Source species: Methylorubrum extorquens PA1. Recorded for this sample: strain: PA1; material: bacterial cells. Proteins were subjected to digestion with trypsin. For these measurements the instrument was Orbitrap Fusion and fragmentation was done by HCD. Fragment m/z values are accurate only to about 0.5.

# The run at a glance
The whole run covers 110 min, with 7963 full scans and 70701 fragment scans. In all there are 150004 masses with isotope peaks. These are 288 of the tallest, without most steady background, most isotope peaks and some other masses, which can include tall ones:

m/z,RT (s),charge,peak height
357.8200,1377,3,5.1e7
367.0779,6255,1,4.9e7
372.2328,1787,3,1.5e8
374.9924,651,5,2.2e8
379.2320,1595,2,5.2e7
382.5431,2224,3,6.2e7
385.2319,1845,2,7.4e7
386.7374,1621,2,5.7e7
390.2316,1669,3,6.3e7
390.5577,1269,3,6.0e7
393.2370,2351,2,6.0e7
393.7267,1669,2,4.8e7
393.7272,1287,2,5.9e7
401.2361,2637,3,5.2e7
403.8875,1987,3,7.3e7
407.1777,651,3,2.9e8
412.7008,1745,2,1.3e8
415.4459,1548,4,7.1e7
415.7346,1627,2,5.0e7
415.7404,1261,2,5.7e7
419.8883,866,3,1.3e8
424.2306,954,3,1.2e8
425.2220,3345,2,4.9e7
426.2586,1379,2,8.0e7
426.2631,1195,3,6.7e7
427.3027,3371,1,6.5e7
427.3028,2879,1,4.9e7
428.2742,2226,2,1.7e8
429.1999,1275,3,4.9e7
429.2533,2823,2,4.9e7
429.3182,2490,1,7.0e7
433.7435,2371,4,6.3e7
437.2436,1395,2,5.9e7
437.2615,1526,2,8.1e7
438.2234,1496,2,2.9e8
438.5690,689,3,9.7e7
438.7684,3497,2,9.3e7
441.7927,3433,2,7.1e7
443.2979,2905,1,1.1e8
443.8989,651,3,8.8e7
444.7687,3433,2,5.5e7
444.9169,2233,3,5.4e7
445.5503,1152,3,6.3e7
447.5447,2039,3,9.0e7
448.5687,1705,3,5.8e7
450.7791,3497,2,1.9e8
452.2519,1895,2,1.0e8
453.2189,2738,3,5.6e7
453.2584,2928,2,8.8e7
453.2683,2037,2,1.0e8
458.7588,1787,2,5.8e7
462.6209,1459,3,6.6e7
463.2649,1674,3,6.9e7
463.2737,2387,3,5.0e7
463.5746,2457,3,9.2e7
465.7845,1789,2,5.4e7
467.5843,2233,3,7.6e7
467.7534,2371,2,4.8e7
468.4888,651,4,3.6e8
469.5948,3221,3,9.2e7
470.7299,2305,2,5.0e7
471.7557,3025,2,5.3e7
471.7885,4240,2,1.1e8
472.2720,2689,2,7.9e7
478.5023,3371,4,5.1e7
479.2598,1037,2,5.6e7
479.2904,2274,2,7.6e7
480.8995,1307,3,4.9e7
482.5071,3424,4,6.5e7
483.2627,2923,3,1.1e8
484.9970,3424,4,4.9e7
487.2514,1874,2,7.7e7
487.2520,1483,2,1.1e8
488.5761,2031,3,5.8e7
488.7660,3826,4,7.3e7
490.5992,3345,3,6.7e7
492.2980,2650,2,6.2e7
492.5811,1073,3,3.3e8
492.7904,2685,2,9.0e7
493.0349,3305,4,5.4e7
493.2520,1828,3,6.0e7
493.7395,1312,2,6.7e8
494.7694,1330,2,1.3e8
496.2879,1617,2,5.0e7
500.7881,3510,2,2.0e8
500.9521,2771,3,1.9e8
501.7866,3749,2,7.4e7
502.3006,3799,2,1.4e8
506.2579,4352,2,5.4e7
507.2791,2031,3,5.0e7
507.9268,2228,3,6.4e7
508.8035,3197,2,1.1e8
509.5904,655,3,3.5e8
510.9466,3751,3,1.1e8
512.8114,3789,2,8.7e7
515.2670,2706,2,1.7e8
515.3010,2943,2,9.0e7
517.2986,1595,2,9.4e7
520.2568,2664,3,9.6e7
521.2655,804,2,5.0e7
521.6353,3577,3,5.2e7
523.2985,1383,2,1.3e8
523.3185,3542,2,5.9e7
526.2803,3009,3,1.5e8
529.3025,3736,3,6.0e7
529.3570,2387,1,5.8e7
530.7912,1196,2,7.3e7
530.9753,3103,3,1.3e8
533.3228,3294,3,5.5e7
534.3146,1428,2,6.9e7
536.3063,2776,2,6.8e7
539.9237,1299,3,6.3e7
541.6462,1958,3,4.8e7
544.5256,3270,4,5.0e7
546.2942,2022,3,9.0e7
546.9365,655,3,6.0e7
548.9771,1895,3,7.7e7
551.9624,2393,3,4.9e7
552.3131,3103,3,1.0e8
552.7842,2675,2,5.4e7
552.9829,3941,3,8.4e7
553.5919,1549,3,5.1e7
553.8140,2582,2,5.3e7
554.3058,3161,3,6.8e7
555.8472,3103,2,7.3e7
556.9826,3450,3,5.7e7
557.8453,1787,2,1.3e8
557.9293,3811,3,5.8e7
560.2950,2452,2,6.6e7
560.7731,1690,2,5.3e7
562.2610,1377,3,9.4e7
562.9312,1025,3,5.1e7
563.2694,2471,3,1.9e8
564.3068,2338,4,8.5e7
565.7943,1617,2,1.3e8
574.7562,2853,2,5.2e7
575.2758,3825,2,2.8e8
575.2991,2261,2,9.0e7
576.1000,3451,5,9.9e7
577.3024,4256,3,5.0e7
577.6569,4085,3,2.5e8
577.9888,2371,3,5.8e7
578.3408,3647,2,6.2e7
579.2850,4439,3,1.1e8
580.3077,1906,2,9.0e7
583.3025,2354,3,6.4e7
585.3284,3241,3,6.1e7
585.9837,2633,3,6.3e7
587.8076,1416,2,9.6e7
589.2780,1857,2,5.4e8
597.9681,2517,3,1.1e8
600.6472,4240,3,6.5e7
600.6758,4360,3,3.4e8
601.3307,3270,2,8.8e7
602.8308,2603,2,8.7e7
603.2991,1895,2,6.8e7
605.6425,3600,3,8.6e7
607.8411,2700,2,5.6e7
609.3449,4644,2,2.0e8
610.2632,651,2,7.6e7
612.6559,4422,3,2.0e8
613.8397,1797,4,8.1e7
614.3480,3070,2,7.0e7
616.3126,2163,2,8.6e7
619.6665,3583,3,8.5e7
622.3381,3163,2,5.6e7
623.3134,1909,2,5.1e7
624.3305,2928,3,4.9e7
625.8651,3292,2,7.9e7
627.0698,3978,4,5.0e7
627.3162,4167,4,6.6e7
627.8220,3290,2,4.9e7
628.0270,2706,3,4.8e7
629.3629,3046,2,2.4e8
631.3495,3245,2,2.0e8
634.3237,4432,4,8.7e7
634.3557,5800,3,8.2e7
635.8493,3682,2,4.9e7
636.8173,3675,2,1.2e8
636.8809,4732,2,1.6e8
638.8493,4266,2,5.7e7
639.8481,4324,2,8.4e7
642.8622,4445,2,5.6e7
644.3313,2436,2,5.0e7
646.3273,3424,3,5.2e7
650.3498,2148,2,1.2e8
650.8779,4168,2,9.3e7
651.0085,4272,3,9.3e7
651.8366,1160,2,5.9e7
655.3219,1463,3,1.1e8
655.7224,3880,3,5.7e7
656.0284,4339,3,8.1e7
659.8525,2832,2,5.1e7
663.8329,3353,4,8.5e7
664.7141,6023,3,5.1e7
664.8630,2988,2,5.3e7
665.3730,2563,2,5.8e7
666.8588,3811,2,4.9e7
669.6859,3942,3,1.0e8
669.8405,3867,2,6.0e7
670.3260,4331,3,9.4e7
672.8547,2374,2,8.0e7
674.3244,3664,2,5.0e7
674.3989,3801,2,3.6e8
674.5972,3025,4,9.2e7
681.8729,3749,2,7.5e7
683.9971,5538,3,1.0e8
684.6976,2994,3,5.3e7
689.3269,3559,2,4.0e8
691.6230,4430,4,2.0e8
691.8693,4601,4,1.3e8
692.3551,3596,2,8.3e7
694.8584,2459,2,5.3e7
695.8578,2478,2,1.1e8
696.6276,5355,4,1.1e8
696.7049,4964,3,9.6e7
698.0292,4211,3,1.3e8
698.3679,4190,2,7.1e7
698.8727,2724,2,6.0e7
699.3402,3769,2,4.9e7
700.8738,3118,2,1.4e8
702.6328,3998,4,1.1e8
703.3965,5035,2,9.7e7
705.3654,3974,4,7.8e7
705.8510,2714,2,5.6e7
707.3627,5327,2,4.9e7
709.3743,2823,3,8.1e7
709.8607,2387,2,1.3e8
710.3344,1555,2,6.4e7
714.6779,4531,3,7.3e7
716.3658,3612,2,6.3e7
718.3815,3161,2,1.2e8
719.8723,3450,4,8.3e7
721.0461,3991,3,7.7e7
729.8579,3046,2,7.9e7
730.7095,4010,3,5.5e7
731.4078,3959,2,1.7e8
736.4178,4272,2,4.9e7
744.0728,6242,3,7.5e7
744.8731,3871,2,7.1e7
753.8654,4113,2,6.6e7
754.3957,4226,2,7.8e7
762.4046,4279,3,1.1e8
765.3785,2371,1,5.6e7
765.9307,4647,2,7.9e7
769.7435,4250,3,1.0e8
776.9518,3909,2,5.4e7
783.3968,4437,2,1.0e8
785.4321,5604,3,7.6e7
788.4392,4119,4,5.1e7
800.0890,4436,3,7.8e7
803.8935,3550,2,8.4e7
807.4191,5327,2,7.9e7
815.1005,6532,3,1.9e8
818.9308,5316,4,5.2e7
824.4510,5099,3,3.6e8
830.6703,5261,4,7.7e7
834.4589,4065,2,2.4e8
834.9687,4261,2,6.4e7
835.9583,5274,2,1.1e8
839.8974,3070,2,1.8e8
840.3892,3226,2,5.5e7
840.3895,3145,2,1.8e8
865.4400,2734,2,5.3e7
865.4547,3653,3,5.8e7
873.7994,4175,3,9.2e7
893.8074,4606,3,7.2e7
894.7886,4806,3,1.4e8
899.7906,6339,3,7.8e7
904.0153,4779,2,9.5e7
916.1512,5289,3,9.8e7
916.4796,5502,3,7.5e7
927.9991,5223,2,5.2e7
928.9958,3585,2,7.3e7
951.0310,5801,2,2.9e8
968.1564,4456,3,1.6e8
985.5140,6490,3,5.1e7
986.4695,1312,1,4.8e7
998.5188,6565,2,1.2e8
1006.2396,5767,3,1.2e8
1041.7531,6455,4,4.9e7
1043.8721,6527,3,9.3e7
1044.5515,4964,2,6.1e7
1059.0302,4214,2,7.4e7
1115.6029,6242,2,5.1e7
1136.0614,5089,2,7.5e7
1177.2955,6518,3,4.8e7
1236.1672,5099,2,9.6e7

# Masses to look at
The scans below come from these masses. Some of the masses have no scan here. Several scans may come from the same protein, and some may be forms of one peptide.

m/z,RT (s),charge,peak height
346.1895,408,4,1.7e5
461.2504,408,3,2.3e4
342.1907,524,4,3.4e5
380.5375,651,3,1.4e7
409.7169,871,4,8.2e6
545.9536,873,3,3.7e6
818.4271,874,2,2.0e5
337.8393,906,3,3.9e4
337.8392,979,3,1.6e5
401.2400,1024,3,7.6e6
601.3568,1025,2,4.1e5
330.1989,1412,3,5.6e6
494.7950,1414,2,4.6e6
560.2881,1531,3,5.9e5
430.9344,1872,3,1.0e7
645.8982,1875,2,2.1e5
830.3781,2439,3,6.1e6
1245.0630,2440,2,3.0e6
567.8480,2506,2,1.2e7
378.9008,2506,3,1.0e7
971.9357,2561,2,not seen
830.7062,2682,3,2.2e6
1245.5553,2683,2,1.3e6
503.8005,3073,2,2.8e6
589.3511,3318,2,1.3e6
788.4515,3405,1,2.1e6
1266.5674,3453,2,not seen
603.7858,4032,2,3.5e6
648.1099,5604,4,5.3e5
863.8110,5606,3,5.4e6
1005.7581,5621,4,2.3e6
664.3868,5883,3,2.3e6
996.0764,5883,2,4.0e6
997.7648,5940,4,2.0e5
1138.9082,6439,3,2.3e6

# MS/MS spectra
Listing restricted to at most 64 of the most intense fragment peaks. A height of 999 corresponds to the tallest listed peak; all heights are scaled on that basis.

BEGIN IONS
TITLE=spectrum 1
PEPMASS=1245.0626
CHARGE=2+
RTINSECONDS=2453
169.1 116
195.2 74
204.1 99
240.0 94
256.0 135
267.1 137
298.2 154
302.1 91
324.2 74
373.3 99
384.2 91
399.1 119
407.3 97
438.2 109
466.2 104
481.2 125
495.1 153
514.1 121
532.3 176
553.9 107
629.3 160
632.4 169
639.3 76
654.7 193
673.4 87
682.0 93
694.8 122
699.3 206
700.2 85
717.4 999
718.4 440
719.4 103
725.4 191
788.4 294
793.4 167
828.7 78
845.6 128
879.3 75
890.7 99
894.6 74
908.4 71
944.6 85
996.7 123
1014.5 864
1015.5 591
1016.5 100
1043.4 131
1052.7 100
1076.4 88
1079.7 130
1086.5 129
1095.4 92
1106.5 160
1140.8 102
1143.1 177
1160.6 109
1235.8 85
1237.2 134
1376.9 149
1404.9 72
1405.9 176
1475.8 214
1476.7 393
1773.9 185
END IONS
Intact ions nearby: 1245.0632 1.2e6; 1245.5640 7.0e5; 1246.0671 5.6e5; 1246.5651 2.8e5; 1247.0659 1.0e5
Ion assignments: y2 +NA (204.1), y7 (717.4), y8 +A (788.4), y10 +PE (1014.5), b9 (890.7), b14 (1404.9), b15 +A (1475.8), y5-NH3 (532.3), y7-H2O (699.3), b6-H2O (673.4), y7-H2O isotope (700.2), y7 isotope (718.4), y10 isotope (1015.5)
Peptide call: FRENGSAGASQVEAAPEAPASEENA
How sure: high
Other contenders: none close

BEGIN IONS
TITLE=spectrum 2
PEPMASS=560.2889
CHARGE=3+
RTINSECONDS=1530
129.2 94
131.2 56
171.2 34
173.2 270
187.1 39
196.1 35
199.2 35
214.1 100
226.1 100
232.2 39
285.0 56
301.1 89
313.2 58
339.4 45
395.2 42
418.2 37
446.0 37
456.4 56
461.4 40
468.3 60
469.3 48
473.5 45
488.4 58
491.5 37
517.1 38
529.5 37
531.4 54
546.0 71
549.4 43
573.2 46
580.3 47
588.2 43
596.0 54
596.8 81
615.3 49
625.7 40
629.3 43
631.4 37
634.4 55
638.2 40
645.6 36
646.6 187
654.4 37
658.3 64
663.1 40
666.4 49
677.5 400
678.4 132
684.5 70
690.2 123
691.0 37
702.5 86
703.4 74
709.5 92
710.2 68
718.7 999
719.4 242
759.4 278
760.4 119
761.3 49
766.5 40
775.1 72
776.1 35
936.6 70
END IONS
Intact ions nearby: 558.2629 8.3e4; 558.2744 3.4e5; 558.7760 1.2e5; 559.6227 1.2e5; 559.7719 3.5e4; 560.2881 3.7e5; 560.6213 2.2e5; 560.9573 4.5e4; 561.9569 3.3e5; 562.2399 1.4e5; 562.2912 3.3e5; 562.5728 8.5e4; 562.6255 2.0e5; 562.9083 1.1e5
Ion assignments: y3 +TFK (395.2), y5 +GK (580.3), y6 +P (677.5), y11++ (596.0), y12++ +T (646.6), y13++ +S (690.2), y14++ +G (718.7), y15++ +I (775.1), b1 +[Carbamyl]-S (131.2), b3 +IG (301.1), b8 (759.4), y1-H2O (129.2), y14-H2O++ (709.5), b2-H2O (226.1), y6 isotope (678.4), b8 isotope (760.4)
Peptide call: [Carbamyl]-SIGSTGGRQDPGKTFK
How sure: high
Other contenders: none close

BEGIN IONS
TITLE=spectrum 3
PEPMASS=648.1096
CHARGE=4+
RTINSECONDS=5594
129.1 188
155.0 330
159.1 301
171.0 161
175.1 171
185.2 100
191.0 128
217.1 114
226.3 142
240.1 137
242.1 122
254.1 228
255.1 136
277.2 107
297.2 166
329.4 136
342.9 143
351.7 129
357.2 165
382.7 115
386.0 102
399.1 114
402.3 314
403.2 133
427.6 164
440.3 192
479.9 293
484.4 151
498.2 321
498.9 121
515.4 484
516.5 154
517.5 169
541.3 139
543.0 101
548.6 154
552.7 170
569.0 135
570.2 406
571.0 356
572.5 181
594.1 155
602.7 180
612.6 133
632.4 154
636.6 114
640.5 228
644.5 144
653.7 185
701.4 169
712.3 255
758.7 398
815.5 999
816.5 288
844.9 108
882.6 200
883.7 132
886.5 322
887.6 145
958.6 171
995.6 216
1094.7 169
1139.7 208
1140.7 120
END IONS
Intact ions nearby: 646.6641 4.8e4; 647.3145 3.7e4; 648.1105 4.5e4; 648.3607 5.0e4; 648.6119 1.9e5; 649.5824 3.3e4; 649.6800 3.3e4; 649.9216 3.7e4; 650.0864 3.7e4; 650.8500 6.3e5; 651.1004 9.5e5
Ion assignments: y1 +R (175.1), y3 +QV (402.3), y4 +I (515.4), y5 +W (701.4), y6 +G (758.7), y7 +G (815.5), y8 +A (886.5), y11 +PGV (1139.7), y11++ (570.2), b2 +TD (217.1), b8 (882.6), b9 +L (995.6), b9++ (498.2), b10 +V (1094.7), b11++ +E (612.6), immonium W (159.1), y4 isotope (516.5), y7 isotope (816.5), b8 isotope (883.7), y8 isotope (887.6), y11 isotope (1140.7)
Peptide call: TDPERGLILVEGAVPGVAGGWIQVR
How sure: very high
Other contenders: none close

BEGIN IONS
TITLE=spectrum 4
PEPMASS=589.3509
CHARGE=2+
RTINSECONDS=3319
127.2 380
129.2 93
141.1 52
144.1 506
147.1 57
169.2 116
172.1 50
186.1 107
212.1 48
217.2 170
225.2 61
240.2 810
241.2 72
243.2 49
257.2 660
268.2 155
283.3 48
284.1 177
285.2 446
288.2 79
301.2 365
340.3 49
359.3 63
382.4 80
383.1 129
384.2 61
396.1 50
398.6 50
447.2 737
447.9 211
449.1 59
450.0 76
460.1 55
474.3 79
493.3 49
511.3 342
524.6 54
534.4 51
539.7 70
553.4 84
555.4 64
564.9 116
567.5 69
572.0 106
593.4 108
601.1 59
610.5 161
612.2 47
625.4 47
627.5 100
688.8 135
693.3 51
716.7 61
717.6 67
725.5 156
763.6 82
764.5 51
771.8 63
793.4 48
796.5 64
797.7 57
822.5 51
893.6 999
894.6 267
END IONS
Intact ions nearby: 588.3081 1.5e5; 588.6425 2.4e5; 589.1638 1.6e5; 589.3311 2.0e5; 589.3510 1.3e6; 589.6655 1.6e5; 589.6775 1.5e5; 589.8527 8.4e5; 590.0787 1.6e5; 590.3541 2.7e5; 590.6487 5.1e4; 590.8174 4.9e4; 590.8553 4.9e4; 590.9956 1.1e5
Ion assignments: y1 +K (147.1), y3 +PG (301.2), y5 +PL (511.3), y6 +V (610.5), y7 +D (725.5), y8 +A (796.5), y9 +P (893.6), y9++ (447.2), b2 +K[Carbamyl]L (285.2), b3 +P (382.4), b7 (764.5), y1-H2O (129.2), y2-H2O (186.1), y3-NH3 (284.1), y6-NH3 (593.4), b2-NH3 (268.2), a1 (144.1), a2 (257.2), y9 isotope (894.6)
Peptide call: K[Carbamyl]LPADVPLPGK
How sure: moderate
Other contenders: [Carbamyl]-KLPADVPLPGK - very low
These differ only in where the modification sits.

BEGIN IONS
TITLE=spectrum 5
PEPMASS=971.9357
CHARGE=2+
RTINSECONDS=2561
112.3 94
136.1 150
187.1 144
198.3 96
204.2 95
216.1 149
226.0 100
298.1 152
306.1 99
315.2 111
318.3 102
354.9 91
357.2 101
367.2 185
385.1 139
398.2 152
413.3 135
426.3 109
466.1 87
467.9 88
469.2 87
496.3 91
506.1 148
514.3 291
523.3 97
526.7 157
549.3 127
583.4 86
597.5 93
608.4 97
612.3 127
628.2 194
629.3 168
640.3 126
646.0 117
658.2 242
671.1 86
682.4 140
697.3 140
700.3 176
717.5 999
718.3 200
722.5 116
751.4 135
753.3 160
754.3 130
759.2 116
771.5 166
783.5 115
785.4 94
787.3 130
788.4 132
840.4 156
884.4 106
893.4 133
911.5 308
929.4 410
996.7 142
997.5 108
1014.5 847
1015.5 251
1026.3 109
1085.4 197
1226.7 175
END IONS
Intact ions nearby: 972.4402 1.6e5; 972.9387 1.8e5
Compared with scan 1, the neutral mass is about 546.25 Da lighter. Shared peaks include scan 1's y2, y7, y8 and y10. Moved by the same mass: that scan's b15 to 929.4 (b11 here).
Ion assignments: y2 +NA (204.2), y5 +SEE (549.3), y7 +PA (717.5), y8 +A (788.4), y10 +PE (1014.5), y11 +A (1085.4), b3 +GSA (216.1), b8 (658.2), b9 +E (787.3), b11 +AA (929.4), b14 +PEA (1226.7), y2-NH3 (187.1), y3-H2O (315.2), y7-NH3 (700.3), b6-H2O (413.3), b8-H2O (640.3), b10-H2O (840.4), b11-H2O (911.5), y7 isotope (718.3), y10 isotope (1015.5)
Peptide call: GSAGASQVEAAPEAPASEENA
How sure: very high
Other contenders: none close

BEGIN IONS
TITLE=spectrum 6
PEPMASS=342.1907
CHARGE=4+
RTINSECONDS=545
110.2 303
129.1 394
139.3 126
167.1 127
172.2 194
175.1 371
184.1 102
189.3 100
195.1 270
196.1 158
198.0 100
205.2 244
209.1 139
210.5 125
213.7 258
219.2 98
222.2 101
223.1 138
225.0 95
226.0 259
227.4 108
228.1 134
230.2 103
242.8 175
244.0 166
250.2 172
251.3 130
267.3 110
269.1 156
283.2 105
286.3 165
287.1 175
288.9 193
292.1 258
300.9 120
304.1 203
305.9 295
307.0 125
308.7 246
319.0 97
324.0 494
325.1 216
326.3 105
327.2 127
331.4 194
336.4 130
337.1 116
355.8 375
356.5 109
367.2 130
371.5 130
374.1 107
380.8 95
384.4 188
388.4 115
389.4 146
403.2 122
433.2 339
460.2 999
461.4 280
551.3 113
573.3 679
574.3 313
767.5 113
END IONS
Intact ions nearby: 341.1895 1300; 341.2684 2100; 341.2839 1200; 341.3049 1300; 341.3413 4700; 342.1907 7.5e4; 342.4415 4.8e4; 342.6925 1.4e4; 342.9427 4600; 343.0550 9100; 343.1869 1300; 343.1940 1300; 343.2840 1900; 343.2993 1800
Ion assignments: y1 +R (175.1), y2 +E (304.1), y3 +V (403.2), y4 +G (460.2), y5 +L (573.3), y6++ +H (355.8), y7++ +G (384.4), y8++ +P (433.2), y2-NH3 or y5++ (287.1), immonium H (110.2), y4 isotope (461.4), y5 isotope (574.3)
Peptide call: NKKMPGHLGVER
How sure: very high
Other contenders: none close

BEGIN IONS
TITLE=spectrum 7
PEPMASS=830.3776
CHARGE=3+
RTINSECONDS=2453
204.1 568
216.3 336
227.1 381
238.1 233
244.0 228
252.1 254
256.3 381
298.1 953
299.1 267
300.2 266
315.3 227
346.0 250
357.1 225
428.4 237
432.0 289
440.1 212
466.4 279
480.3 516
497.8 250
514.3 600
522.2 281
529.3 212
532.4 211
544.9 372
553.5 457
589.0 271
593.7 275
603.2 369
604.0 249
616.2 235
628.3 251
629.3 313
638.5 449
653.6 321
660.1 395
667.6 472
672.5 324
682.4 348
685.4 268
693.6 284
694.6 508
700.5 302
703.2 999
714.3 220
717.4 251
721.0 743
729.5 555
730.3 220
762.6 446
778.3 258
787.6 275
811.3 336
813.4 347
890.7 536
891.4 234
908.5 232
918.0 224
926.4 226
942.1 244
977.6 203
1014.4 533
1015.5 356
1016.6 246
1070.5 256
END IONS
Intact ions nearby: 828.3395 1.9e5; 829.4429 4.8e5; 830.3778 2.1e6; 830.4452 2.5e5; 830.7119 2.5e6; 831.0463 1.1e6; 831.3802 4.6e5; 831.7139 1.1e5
The same neutral mass as scan 1, in a different charge state and at about the same time. Shared peaks include that scan's b9, y2, y7 and y10.
Ion assignments: y2 +NA (204.1), y7 (717.4), y10 +PEA (1014.4), b7 (762.6), b9 +GA (890.7), b10 +S (977.6), b11++ +Q (553.5), b12++ +V (603.2), b13++ +E (667.6), b14++ +A (703.2), y3-H2O (315.3), b4-H2O (529.3), y10 isotope (1015.5)
Peptide call: FRENGSAGASQVEAAPEAPASEENA
How sure: very high
Other contenders: none close

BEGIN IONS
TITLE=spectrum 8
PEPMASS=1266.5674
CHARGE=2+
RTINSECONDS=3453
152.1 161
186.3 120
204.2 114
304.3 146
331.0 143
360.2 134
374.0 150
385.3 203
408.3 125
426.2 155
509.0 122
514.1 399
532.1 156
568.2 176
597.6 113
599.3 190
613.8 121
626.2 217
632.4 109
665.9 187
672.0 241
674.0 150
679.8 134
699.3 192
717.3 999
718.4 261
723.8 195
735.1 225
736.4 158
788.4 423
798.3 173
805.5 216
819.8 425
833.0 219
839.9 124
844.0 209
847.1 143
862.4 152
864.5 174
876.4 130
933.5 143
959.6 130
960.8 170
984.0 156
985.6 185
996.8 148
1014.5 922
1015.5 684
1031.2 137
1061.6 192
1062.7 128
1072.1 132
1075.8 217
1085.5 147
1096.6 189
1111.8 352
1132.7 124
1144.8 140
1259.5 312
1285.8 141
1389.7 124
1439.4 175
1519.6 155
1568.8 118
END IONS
Ion assignments: y2 +NA (204.2), y7 (717.3), y8 +A (788.4), y10 +PE (1014.5), y11 +A (1085.5), y13 +EA (1285.8), b7 (805.5), b8 +G (862.4), b9 +A (933.5), y2-H2O (186.3), y5-NH3 (532.1), y7-H2O (699.3), y7 isotope (718.4), y10 isotope (1015.5)
Peptide call: [Carbamyl]-FRENGSAGASQVEAAPEAPASEENA
How sure: very low
Other contenders: none close

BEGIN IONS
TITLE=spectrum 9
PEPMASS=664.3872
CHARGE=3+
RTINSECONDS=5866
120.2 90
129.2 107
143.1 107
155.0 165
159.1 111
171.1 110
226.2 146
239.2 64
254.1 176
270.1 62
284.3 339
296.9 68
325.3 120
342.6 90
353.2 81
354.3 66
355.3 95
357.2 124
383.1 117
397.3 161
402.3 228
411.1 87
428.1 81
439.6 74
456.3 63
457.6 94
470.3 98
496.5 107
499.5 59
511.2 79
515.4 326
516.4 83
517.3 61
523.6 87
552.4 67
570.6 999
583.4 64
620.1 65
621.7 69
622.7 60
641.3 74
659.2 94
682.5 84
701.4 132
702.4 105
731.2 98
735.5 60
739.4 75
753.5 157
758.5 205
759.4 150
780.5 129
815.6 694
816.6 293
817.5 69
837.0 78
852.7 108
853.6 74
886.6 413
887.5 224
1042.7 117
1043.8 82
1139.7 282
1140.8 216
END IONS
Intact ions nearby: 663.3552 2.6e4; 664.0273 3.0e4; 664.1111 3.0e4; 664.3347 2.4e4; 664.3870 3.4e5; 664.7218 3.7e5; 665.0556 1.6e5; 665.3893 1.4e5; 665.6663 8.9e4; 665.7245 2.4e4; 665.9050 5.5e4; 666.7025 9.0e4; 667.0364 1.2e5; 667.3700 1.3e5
Relative to scan 3, the neutral mass is about 598.27 Da lighter. Recurring here: scan 3's y3, y4, y5, y6, y7, y8, y11 and y11++. Moved by the same mass: scan 3's b8 to 284.3 (b3 here), b9 to 397.3 (b4 here), b10 to 496.5 (b5 here).
Ion assignments: y3 +QVR (402.3), y4 +I (515.4), y5 +W (701.4), y6 +G (758.5), y7 +G (815.6), y8 +A (886.6), y10 +GV (1042.7), y11 +P (1139.7), y11++ (570.6), y12++ +V (620.1), b2 +GL (171.1), b3 +I (284.3), b4 +L (397.3), b5 +V (496.5), b7 +EG (682.5), b8 +A (753.5), b9 +V (852.7), b8-H2O (735.5), a2 (143.1), immonium W (159.1), y4 isotope (516.4), y7 isotope (816.6), b9 isotope (853.6), y8 isotope (887.5), y10 isotope (1043.8), y11 isotope (1140.8)
Peptide call: GLILVEGAVPGVAGGWIQVR
How sure: very high
Other contenders: none close

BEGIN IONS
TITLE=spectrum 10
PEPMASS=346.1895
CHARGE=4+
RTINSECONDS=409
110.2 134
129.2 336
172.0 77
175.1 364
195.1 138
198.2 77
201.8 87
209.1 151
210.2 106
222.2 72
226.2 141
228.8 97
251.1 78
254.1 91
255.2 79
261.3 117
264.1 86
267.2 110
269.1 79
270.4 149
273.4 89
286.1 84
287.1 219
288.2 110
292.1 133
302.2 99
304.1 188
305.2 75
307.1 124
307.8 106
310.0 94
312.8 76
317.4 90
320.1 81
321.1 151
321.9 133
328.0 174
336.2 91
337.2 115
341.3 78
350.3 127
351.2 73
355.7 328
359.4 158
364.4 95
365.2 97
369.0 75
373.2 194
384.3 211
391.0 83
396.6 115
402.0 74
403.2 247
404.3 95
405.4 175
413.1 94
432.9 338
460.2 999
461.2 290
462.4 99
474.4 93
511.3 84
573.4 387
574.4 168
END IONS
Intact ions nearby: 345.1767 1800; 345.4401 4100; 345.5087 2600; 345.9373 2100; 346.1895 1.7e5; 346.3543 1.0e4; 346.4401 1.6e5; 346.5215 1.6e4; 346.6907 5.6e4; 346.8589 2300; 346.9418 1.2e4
Against scan 6, this peptide measures about 16.00 Da heavier. Recurring here: scan 6's y1, y2, y3, y4, y5, y6++, y7++ and y8++.
Ion assignments: y1 +R (175.1), y2 +E (304.1), y3 +V (403.2), y4 +G (460.2), y5 +L (573.4), y6++ +H (355.7), y7++ +G (384.3), y8++ +P (432.9), b7++ (405.4), y2-H2O (286.1), b2-NH3 (226.2), y2-NH3 or y5++ (287.1), immonium H (110.2), y3 isotope (404.3), y4 isotope (461.2), y5 isotope (574.4)
Peptide call: NKKM[Oxidation]PGHLGVER
How sure: very high
Other contenders: none close

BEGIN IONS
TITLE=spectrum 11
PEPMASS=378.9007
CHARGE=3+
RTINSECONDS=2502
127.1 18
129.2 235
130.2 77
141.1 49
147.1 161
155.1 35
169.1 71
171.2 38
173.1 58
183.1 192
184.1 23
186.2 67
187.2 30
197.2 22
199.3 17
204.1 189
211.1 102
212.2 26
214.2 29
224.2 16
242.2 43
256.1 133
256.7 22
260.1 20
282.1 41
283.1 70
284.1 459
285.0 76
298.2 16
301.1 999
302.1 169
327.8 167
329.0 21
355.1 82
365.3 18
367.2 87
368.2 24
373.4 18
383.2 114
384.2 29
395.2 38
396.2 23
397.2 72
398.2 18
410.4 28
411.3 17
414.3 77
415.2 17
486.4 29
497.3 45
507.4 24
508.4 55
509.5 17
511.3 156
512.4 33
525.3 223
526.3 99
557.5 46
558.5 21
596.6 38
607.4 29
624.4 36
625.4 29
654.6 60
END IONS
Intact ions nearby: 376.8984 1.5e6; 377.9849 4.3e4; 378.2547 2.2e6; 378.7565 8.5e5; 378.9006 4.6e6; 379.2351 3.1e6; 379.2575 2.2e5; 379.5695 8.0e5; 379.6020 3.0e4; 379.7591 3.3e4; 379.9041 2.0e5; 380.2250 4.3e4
Ion assignments: y1 +K (147.1), y2 +G (204.1), y3 +P (301.1), y4 +L (414.3), y5 +P (511.3), y5++ (256.1), b2 +KL (242.2), b4 +PA (410.4), b5 +D (525.3), b6 +V (624.4), y1-H2O (129.2), y3-H2O (283.1), y3-NH3 (284.1), a2 (214.2), y4 isotope (415.2), y5 isotope (512.4), b5 isotope (526.3)
Peptide call: KLPADVPLPGK
How sure: very high
Other contenders: none close

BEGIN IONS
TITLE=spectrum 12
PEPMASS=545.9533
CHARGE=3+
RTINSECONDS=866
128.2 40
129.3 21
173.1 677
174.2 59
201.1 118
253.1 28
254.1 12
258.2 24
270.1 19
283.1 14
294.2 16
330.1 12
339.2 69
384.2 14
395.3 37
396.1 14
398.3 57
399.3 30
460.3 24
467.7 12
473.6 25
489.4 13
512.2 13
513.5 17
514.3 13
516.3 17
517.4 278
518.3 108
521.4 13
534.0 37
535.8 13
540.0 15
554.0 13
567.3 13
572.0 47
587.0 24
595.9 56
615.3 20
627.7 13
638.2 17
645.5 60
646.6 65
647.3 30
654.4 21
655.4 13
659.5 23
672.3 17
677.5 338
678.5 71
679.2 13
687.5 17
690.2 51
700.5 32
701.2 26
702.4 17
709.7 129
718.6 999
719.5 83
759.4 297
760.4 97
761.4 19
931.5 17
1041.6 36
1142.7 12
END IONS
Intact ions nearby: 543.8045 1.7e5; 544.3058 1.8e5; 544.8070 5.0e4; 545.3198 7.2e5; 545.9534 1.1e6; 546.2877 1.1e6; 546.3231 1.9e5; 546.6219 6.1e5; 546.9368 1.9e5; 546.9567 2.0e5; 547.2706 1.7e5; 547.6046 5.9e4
Relative to scan 2, the neutral mass is about 43.01 Da lighter. Shared peaks include scan 2's y3, y6, y11++, y12++, y13++ and y14++. Shifted by that mass: that scan's b3 to 258.2.
Ion assignments: y3 +TFK (395.3), y6 +PGK (677.5), y6++ (339.2), y11++ (595.9), y12++ +T (646.6), y13++ +S (690.2), y14++ +G (718.6), y15+++ +I (517.4), b2 +SI (201.1), b3 +G (258.2), y6-H2O (659.5), y11-H2O++ (587.0), a2 (173.1), y14-H2O++ or y14-NH3++ (709.7), y6 isotope (678.5)
Peptide call: SIGSTGGRQDPGKTFK
How sure: very high
Other contenders: none close

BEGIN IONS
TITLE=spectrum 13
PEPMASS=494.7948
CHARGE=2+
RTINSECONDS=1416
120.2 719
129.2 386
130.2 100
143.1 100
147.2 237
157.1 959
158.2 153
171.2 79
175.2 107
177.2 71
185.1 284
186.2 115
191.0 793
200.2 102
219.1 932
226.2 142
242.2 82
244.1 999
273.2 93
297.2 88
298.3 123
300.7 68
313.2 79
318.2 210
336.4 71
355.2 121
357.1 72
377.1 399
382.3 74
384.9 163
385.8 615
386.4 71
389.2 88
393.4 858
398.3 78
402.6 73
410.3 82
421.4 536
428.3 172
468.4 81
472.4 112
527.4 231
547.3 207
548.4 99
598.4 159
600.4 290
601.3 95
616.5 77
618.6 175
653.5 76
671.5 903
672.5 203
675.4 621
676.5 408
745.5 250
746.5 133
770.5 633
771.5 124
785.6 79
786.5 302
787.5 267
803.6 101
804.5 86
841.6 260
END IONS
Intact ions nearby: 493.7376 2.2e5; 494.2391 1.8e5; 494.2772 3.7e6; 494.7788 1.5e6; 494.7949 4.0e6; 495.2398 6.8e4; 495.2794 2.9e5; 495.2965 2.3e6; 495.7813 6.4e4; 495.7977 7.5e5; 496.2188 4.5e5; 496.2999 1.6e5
Ion assignments: y1 +K (147.2), y2 +P (244.1), y4 +VE (472.4), y5 +K (600.4), y5++ (300.7), y6 +A (671.5), y6++ (336.4), y7 +V (770.5), y7++ (385.8), y8 +A (841.6), y8++ (421.4), b2 +FA (219.1), b3 +V (318.2), b4 +A (389.2), b6 +KV (616.5), b7 +E (745.5), y1-H2O (129.2), y2-H2O (226.2), y6-H2O (653.5), b6-H2O (598.4), a2 (191.0), y5 isotope (601.3), y6 isotope (672.5), b7 isotope (746.5), y7 isotope (771.5)
Peptide call: FAVAKVEPK
How sure: very high
Other contenders: none close

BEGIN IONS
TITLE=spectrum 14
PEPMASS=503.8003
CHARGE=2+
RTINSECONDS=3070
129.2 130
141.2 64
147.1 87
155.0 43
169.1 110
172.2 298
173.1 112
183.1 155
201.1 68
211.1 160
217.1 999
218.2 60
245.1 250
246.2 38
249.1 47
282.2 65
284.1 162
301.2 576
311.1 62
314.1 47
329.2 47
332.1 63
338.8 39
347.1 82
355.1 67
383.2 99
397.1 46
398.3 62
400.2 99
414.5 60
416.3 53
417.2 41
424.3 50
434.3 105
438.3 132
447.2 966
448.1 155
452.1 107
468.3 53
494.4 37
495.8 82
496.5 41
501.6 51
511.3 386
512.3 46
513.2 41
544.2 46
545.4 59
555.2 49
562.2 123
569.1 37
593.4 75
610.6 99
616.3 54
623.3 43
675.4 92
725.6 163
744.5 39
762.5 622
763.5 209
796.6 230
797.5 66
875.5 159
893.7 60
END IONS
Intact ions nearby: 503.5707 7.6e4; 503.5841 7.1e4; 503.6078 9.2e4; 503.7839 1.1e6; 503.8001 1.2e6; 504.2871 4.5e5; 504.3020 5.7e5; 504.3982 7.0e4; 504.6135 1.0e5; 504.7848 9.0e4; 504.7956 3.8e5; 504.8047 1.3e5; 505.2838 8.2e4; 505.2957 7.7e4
Relative to scan 11, this peptide measures about 128.09 Da lighter. The peaks in common include scan 11's y1, y3, y4 and y5. Moved by the same mass: that scan's b4 to 282.2 (b3 here), b6 to 496.5 (b5 here).
Ion assignments: y1 +K (147.1), y3 +PG (301.2), y4 +L (414.5), y5 +P (511.3), y6 +V (610.6), y7 +D (725.6), y8 +A (796.6), y9 +P (893.7), y9++ (447.2), b2 +LP (211.1), b3 +A (282.2), b5 +DV (496.5), y1-H2O (129.2), y5-NH3 (494.4), y9-H2O (875.5), a2 (183.1), a5 (468.3), y5 isotope (512.3), y8 isotope (797.5)
Peptide call: LPADVPLPGK
How sure: very high
Other contenders: none close

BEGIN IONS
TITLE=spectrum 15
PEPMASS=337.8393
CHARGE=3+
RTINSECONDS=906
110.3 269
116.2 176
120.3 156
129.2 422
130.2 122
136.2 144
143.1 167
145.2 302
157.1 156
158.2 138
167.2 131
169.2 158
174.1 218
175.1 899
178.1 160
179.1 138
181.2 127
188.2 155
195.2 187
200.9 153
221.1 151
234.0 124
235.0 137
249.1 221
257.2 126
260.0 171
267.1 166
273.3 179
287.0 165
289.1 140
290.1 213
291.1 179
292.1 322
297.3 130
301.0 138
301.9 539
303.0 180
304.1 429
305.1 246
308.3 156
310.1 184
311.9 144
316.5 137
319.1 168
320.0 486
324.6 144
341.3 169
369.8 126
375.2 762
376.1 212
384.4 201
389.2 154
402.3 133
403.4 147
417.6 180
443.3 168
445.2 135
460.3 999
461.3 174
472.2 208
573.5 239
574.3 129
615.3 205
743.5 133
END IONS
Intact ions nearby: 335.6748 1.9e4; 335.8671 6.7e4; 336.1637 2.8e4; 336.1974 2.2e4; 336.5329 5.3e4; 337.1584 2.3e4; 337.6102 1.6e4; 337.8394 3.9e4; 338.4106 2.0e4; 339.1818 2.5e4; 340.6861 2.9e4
Relative to scan 10, the neutral mass is about 370.23 Da lighter. Recurring here: that scan's y1, y2, y3, y4 and y7++.
Ion assignments: y1 +R (175.1), y2 +E (304.1), y3 +V (403.4), y4 +G (460.3), y7++ +GHL (384.4), y1-H2O (157.1), y4 isotope (461.3)
Peptide call: M[Oxidation]PGHLGVER
How sure: very high
Other contenders: none close

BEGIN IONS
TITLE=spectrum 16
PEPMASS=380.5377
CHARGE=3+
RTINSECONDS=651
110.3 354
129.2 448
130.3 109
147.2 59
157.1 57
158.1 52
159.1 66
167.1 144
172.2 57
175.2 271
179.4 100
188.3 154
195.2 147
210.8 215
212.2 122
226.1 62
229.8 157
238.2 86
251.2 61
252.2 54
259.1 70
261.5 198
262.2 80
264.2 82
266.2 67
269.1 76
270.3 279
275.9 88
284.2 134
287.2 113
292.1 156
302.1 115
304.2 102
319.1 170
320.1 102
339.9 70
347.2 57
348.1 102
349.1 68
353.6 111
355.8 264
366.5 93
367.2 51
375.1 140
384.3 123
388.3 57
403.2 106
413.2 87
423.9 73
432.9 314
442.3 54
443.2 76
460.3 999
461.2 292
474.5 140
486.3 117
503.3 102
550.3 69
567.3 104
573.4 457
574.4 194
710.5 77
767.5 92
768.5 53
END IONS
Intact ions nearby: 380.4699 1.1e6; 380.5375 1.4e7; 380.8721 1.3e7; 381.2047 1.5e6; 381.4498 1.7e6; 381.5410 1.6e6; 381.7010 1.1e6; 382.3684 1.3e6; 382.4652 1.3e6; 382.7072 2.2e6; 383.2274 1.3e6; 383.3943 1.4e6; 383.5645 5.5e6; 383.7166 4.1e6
Relative to scan 15, the neutral mass is about 128.10 Da heavier. Recurring here: scan 15's y1, y2, y3, y4 and y7++.
Ion assignments: y1 +R (175.2), y2 +E (304.2), y3 +V (403.2), y4 +G (460.3), y5 +L (573.4), y6 +H (710.5), y6++ (355.8), y7 +G (767.5), y7++ (384.3), y8++ +P (432.9), b5 (567.3), b5++ (284.2), y1-H2O (157.1), y4-H2O (442.3), y4-NH3 (443.2), b2-NH3 (259.1), b4-NH3 (413.2), b5-NH3 (550.3), b9-H2O++ (474.5), y5++ or y2-NH3 (287.2), immonium H (110.3), y4 isotope (461.2), y5 isotope (574.4), y7 isotope (768.5)
Peptide call: KM[Oxidation]PGHLGVER
How sure: very high
Other contenders: none close

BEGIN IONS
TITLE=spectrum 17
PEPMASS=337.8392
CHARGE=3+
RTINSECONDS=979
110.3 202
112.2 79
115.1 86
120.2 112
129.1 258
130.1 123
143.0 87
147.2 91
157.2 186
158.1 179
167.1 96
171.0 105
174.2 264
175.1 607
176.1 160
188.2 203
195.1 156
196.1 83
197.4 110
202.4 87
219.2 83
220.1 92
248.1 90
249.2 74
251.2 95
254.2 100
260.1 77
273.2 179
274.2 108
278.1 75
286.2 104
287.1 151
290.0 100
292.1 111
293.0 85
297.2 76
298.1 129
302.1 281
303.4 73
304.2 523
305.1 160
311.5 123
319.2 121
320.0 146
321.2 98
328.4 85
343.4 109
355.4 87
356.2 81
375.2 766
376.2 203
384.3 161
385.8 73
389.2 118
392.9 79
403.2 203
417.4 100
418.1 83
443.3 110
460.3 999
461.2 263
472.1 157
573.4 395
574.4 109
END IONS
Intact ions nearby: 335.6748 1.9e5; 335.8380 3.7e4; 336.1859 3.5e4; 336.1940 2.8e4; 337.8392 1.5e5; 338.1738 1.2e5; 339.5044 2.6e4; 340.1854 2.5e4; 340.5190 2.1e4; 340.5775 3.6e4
The same precursor as scan 15. Shared peaks include scan 15's y1, y2, y3, y4 and y7++.
Ion assignments: y1 +R (175.1), y2 +E (304.2), y3 +V (403.2), y4 +G (460.3), y5 +L (573.4), y7++ +GH (384.3), b3 +M[Oxidation]PG (302.1), b4++ +H (220.1), y1-H2O (157.2), y2-H2O (286.2), y5-H2O++ (278.1), y4 isotope (461.2), y5 isotope (574.4)
Peptide call: M[Oxidation]PGHLGVER
How sure: very high
Other contenders: none close

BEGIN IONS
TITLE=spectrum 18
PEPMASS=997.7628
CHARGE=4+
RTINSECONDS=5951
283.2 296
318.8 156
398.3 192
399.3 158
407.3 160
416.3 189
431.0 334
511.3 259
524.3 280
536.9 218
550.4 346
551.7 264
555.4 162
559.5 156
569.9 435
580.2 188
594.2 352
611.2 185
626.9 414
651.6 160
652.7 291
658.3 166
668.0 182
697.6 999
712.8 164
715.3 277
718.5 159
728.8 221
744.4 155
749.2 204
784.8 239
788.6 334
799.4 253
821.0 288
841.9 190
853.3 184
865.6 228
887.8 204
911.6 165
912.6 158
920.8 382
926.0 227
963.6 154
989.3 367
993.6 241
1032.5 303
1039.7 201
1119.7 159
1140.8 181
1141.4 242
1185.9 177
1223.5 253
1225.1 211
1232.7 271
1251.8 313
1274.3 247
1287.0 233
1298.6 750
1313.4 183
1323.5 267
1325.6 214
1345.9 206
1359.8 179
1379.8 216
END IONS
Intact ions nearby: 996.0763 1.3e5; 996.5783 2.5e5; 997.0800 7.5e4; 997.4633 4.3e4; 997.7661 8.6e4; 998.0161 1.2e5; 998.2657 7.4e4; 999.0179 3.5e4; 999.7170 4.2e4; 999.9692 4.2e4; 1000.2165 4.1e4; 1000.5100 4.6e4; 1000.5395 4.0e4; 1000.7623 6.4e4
Ion assignments: y6 (550.4), y7 +T (651.6), y9 +DV (865.6), y14++ (697.6), y19++ (989.3), y20++ +T (1039.7), y24++ (1225.1), y25++ +V (1274.3), b9++ (524.3), b15++ (799.4), b24++ (1298.6), b23-H2O++ (1232.7), p-H2O++++ (993.6)
Peptide call: LAEFRVSEDALIPVGAEITADHFIPGQFVDVTGTSTGK
How sure: high
Other contenders: none close

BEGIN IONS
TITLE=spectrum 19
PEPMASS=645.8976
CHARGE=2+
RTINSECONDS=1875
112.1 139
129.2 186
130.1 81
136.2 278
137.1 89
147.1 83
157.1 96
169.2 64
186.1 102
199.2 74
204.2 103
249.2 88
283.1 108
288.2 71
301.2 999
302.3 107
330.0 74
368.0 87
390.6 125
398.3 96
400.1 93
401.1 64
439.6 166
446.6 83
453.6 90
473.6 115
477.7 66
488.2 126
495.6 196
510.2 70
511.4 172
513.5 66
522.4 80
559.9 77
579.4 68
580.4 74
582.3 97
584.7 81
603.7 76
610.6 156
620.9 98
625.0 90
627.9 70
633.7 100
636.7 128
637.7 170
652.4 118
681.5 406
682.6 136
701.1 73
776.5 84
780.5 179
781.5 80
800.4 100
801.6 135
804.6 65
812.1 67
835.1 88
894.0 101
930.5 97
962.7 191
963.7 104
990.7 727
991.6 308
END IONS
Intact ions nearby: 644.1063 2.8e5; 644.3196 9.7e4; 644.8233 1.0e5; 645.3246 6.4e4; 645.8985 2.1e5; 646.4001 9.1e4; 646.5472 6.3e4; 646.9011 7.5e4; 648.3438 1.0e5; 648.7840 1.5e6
Compared with scan 11, this peptide measures about 156.10 Da heavier. The peaks in common include scan 11's y1, y2, y3 and y5. Shifted by that mass: that scan's b2 to 398.3 (b3 here), b5 to 681.5 (b6 here), b6 to 780.5 (b7 here).
Ion assignments: y1 +K (147.1), y2 +G (204.2), y3 +P (301.2), y5 +PL (511.4), y6 +V (610.6), b3 +RKL (398.3), b6 +PAD (681.5), b7 +V (780.5), b9 +PL (990.7), y2-H2O (186.1), a9 (962.7), a1 or y1-H2O (129.2), b6 isotope (682.6), b7 isotope (781.5), b9 isotope (991.6)
Peptide call: RKLPADVPLPGK
How sure: very high
Other contenders: none close

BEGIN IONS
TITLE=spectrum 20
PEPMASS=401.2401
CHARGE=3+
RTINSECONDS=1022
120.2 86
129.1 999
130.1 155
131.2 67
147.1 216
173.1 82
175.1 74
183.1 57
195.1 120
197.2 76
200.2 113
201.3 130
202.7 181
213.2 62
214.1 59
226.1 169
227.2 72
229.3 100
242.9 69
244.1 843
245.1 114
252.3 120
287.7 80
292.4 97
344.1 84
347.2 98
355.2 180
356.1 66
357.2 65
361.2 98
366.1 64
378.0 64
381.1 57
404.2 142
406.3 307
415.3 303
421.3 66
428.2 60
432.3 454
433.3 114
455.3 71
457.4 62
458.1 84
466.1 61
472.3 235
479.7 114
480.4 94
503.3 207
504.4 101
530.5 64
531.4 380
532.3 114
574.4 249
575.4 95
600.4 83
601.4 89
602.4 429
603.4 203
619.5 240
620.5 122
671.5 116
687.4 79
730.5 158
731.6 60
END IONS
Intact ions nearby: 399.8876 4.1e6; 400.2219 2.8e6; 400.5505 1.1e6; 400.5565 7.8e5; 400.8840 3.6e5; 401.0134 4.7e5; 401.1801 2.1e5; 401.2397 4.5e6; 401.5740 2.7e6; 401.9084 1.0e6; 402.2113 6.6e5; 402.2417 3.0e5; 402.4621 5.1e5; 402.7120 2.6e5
Against scan 13, this peptide measures about 213.12 Da heavier. Recurring here: scan 13's y1, y2, y4, y5, y6 and y8++. Shifted by that mass: scan 13's b2 to 432.3 (b4 here), b3 to 531.4 (b5 here), b4 to 602.4 (b6 here).
Ion assignments: y1 +K (147.1), y2 +P (244.1), y4 +VE (472.3), y5 +K (600.4), y6 +A (671.5), y8++ +AV (421.3), b3 +GRF (361.2), b4 +A (432.3), b5 +V (531.4), b6 +A (602.4), b7 +K (730.5), b8++ +V (415.3), y1-H2O (129.1), y4-NH3 (455.3), b2-NH3 (197.2), b8-H2O++ (406.3), immonium F (120.2), b4 isotope (433.3), b5 isotope (532.3), b6 isotope (603.4), b7 isotope (731.6)
Peptide call: GRFAVAKVEPK
How sure: very high
Other contenders: none close

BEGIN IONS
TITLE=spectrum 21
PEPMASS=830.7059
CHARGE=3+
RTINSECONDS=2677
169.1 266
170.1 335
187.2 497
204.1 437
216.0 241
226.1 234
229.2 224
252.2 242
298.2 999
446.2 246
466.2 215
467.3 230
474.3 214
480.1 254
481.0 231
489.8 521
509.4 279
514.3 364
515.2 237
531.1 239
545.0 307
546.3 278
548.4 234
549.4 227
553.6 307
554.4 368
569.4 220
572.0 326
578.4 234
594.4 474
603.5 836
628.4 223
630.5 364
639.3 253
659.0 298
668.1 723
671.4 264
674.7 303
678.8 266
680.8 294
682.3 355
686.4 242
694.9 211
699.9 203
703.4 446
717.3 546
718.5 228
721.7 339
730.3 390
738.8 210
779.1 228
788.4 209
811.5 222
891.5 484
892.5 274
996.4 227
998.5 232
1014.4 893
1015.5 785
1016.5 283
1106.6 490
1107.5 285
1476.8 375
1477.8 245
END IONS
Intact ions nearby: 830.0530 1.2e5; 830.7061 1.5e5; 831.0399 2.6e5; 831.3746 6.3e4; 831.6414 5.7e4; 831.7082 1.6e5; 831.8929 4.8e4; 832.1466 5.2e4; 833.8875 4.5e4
Relative to scan 7, this peptide measures about 0.98 Da heavier. Recurring here: that scan's b12++, b14++, y2, y7 and y10.
Ion assignments: y2 +NA (204.1), y7 (717.3), y8 +A (788.4), y10 +PE (1014.4), b4 (548.4), b9 (891.5), b9++ (446.2), b10++ +S (489.8), b11 +Q (1106.6), b12++ +V (603.5), b13++ +E (668.1), b14++ +A (703.4), b15 +A (1476.8), b15++ (738.8), y10-H2O (996.4), b12-H2O++ (594.4), b13-H2O++ (659.0), y7 isotope (718.5), b9 isotope (892.5), b11 isotope (1107.5), b15 isotope (1477.8)
Peptide call: FREN[Deamidated]GSAGASQVEAAPEAPASEENA
How sure: high
Other contenders: none close

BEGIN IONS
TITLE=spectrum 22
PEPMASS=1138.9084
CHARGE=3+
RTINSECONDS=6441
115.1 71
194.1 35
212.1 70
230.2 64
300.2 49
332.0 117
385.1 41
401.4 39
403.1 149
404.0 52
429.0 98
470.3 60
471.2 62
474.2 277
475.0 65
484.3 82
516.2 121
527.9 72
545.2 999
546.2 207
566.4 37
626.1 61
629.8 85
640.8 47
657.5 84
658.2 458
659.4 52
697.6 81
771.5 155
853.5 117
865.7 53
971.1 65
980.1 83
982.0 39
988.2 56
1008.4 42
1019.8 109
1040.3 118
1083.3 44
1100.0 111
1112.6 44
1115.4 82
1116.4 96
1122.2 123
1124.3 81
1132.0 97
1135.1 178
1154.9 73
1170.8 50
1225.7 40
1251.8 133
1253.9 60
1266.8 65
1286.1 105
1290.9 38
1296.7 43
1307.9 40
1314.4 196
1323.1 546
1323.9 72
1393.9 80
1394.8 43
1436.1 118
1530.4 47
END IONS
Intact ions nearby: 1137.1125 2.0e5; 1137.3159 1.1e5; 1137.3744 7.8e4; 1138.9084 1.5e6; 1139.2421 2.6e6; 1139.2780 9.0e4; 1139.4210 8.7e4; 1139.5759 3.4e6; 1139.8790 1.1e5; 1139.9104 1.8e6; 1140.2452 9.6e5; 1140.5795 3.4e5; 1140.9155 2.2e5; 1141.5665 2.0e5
Ion assignments: y13 (1296.7), y14 +P (1393.9), y14++ (697.6), y26++ (1323.1), y28++ +LI (1436.1), y30+++ +DA (1019.8), b2 +[Carbamyl]-VS (230.2), b4 +ED (474.2), b5 +A (545.2), b6 +L (658.2), b7 +I (771.5), b9++ +PV (484.3), y19-H2O++ (980.1), b2-H2O (212.1), b24-H2O++ (1266.8), a1 (115.1), b5 isotope (546.2), b6 isotope (659.4), y14 isotope (1394.8)
Peptide call: [Carbamyl]-VSEDALIPVGAEITADHFIPGQFVDVTGTSTGK
How sure: low
Other contenders: none close

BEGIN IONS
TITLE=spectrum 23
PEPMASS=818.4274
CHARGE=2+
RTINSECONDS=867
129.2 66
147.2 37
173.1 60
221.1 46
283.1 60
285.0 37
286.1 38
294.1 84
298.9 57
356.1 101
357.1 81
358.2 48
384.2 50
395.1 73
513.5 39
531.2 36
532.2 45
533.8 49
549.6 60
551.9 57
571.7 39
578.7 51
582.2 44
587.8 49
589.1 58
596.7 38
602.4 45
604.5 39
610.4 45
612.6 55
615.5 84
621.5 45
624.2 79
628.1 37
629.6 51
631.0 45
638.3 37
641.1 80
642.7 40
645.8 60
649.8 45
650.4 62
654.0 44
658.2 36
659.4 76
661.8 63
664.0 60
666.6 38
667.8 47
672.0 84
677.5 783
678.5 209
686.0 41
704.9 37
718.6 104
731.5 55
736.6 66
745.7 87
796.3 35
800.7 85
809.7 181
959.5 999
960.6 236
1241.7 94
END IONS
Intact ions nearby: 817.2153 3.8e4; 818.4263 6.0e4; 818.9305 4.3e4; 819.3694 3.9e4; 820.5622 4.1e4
The same neutral mass as scan 12, in a different charge state and at about the same time. Shared peaks include scan 12's y3, y6 and y14++.
Ion assignments: y1 +K (147.2), y2 +F (294.1), y3 +T (395.1), y6 +PGK (677.5), y14++ (718.6), b10 (959.5), b13 +PGK (1241.7), b14++ +T (672.0), b15++ +F (745.7), y1-H2O (129.2), y6-H2O (659.4), a2 (173.1), p-H2O++ (809.7), y6 isotope (678.5), b10 isotope (960.6)
Peptide call: SIGSTGGRQDPGKTFK
How sure: high
Other contenders: none close

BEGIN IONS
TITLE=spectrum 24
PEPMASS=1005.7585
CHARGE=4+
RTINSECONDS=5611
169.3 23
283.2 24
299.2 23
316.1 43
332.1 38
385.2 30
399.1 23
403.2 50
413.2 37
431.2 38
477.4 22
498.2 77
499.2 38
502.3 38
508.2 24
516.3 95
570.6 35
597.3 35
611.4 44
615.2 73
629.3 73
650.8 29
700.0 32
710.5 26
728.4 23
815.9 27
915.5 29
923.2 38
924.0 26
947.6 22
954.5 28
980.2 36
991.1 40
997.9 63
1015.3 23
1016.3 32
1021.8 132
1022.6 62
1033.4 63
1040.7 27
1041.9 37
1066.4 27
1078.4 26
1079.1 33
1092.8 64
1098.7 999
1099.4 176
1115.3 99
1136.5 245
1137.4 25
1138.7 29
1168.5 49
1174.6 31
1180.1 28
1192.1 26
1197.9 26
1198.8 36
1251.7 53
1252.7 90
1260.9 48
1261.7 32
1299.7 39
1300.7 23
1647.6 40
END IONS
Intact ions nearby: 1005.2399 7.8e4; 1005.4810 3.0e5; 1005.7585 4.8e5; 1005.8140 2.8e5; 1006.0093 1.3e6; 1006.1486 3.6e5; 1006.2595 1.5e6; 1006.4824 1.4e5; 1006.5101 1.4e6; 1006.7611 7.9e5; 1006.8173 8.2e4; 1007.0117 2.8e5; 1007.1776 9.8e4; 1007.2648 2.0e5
Ion assignments: y10++ (477.4), y11 +S (1040.7), y14 +TGT (1299.7), y15++ +V (700.0), y21++ (1021.8), b3 +VSE (316.1), b4 +D (431.2), b5 +A (502.3), b6 +L (615.2), b7 +I (728.4), b6-H2O (597.3), y14 isotope (1300.7)
Peptide call: VSEDALIPVGAEITADHFIPGQFVDVTGTSTGKGFAGGMK
How sure: high
Other contenders: none close

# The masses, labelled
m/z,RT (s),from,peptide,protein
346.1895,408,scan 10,NKKM[Oxidation]PGHLGVER,rplC
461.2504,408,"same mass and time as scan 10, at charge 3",NKKM[Oxidation]PGHLGVER,rplC
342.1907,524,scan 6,NKKMPGHLGVER,rplC
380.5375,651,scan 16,KM[Oxidation]PGHLGVER,rplC
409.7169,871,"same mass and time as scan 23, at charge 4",SIGSTGGRQDPGKTFK,rplC
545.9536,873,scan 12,SIGSTGGRQDPGKTFK,rplC
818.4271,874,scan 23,SIGSTGGRQDPGKTFK,rplC
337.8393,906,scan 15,M[Oxidation]PGHLGVER,rplC
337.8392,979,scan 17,M[Oxidation]PGHLGVER,rplC
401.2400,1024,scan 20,GRFAVAKVEPK,rplC
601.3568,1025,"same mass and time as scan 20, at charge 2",GRFAVAKVEPK,rplC
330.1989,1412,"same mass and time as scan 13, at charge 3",FAVAKVEPK,rplC
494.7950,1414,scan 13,FAVAKVEPK,rplC
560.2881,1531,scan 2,[Carbamyl]-SIGSTGGRQDPGKTFK,rplC
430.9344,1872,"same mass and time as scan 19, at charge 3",RKLPADVPLPGK,rplC
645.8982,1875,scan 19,RKLPADVPLPGK,rplC
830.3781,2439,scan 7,FRENGSAGASQVEAAPEAPASEENA,rplC
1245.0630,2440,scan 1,FRENGSAGASQVEAAPEAPASEENA,rplC
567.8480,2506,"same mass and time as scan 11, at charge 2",KLPADVPLPGK,rplC
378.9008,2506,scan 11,KLPADVPLPGK,rplC
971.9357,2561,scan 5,GSAGASQVEAAPEAPASEENA,rplC
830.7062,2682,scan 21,FREN[Deamidated]GSAGASQVEAAPEAPASEENA,rplC
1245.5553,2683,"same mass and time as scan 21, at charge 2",FREN[Deamidated]GSAGASQVEAAPEAPASEENA,rplC
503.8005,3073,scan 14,LPADVPLPGK,rplC
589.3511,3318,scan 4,K[Carbamyl]LPADVPLPGK (site uncertain),rplC
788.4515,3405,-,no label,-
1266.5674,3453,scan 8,[Carbamyl]-FRENGSAGASQVEAAPEAPASEENA (only a guess),"rplC, if the peptide is right"
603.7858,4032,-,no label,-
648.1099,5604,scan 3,TDPERGLILVEGAVPGVAGGWIQVR,rplC
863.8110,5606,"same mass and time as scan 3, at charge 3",TDPERGLILVEGAVPGVAGGWIQVR,rplC
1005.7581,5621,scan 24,VSEDALIPVGAEITADHFIPGQFVDVTGTSTGKGFAGGMK,rplC
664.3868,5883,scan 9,GLILVEGAVPGVAGGWIQVR,rplC
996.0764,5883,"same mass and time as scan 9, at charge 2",GLILVEGAVPGVAGGWIQVR,rplC
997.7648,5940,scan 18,LAEFRVSEDALIPVGAEITADHFIPGQFVDVTGTSTGK,rplC
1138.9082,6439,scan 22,[Carbamyl]-VSEDALIPVGAEITADHFIPGQFVDVTGTSTGK (only a guess),"rplC, if the peptide is right"

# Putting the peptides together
- Scans 1, 2, 3, 4, 5, 6, 7, 9, 10, 11, 12, 13, 14, 15, 16, 17, 18, 19, 20, 21, 23 and 24: 15 peptides of Large ribosomal subunit protein uL3 (rplC, A9W4Q1, Methylorubrum extorquens). These scans cover residues 67-77, 80-124, 143-170, 181-205 and 210-246 of its 246 residues. Scans 8 and 22 may belong here too.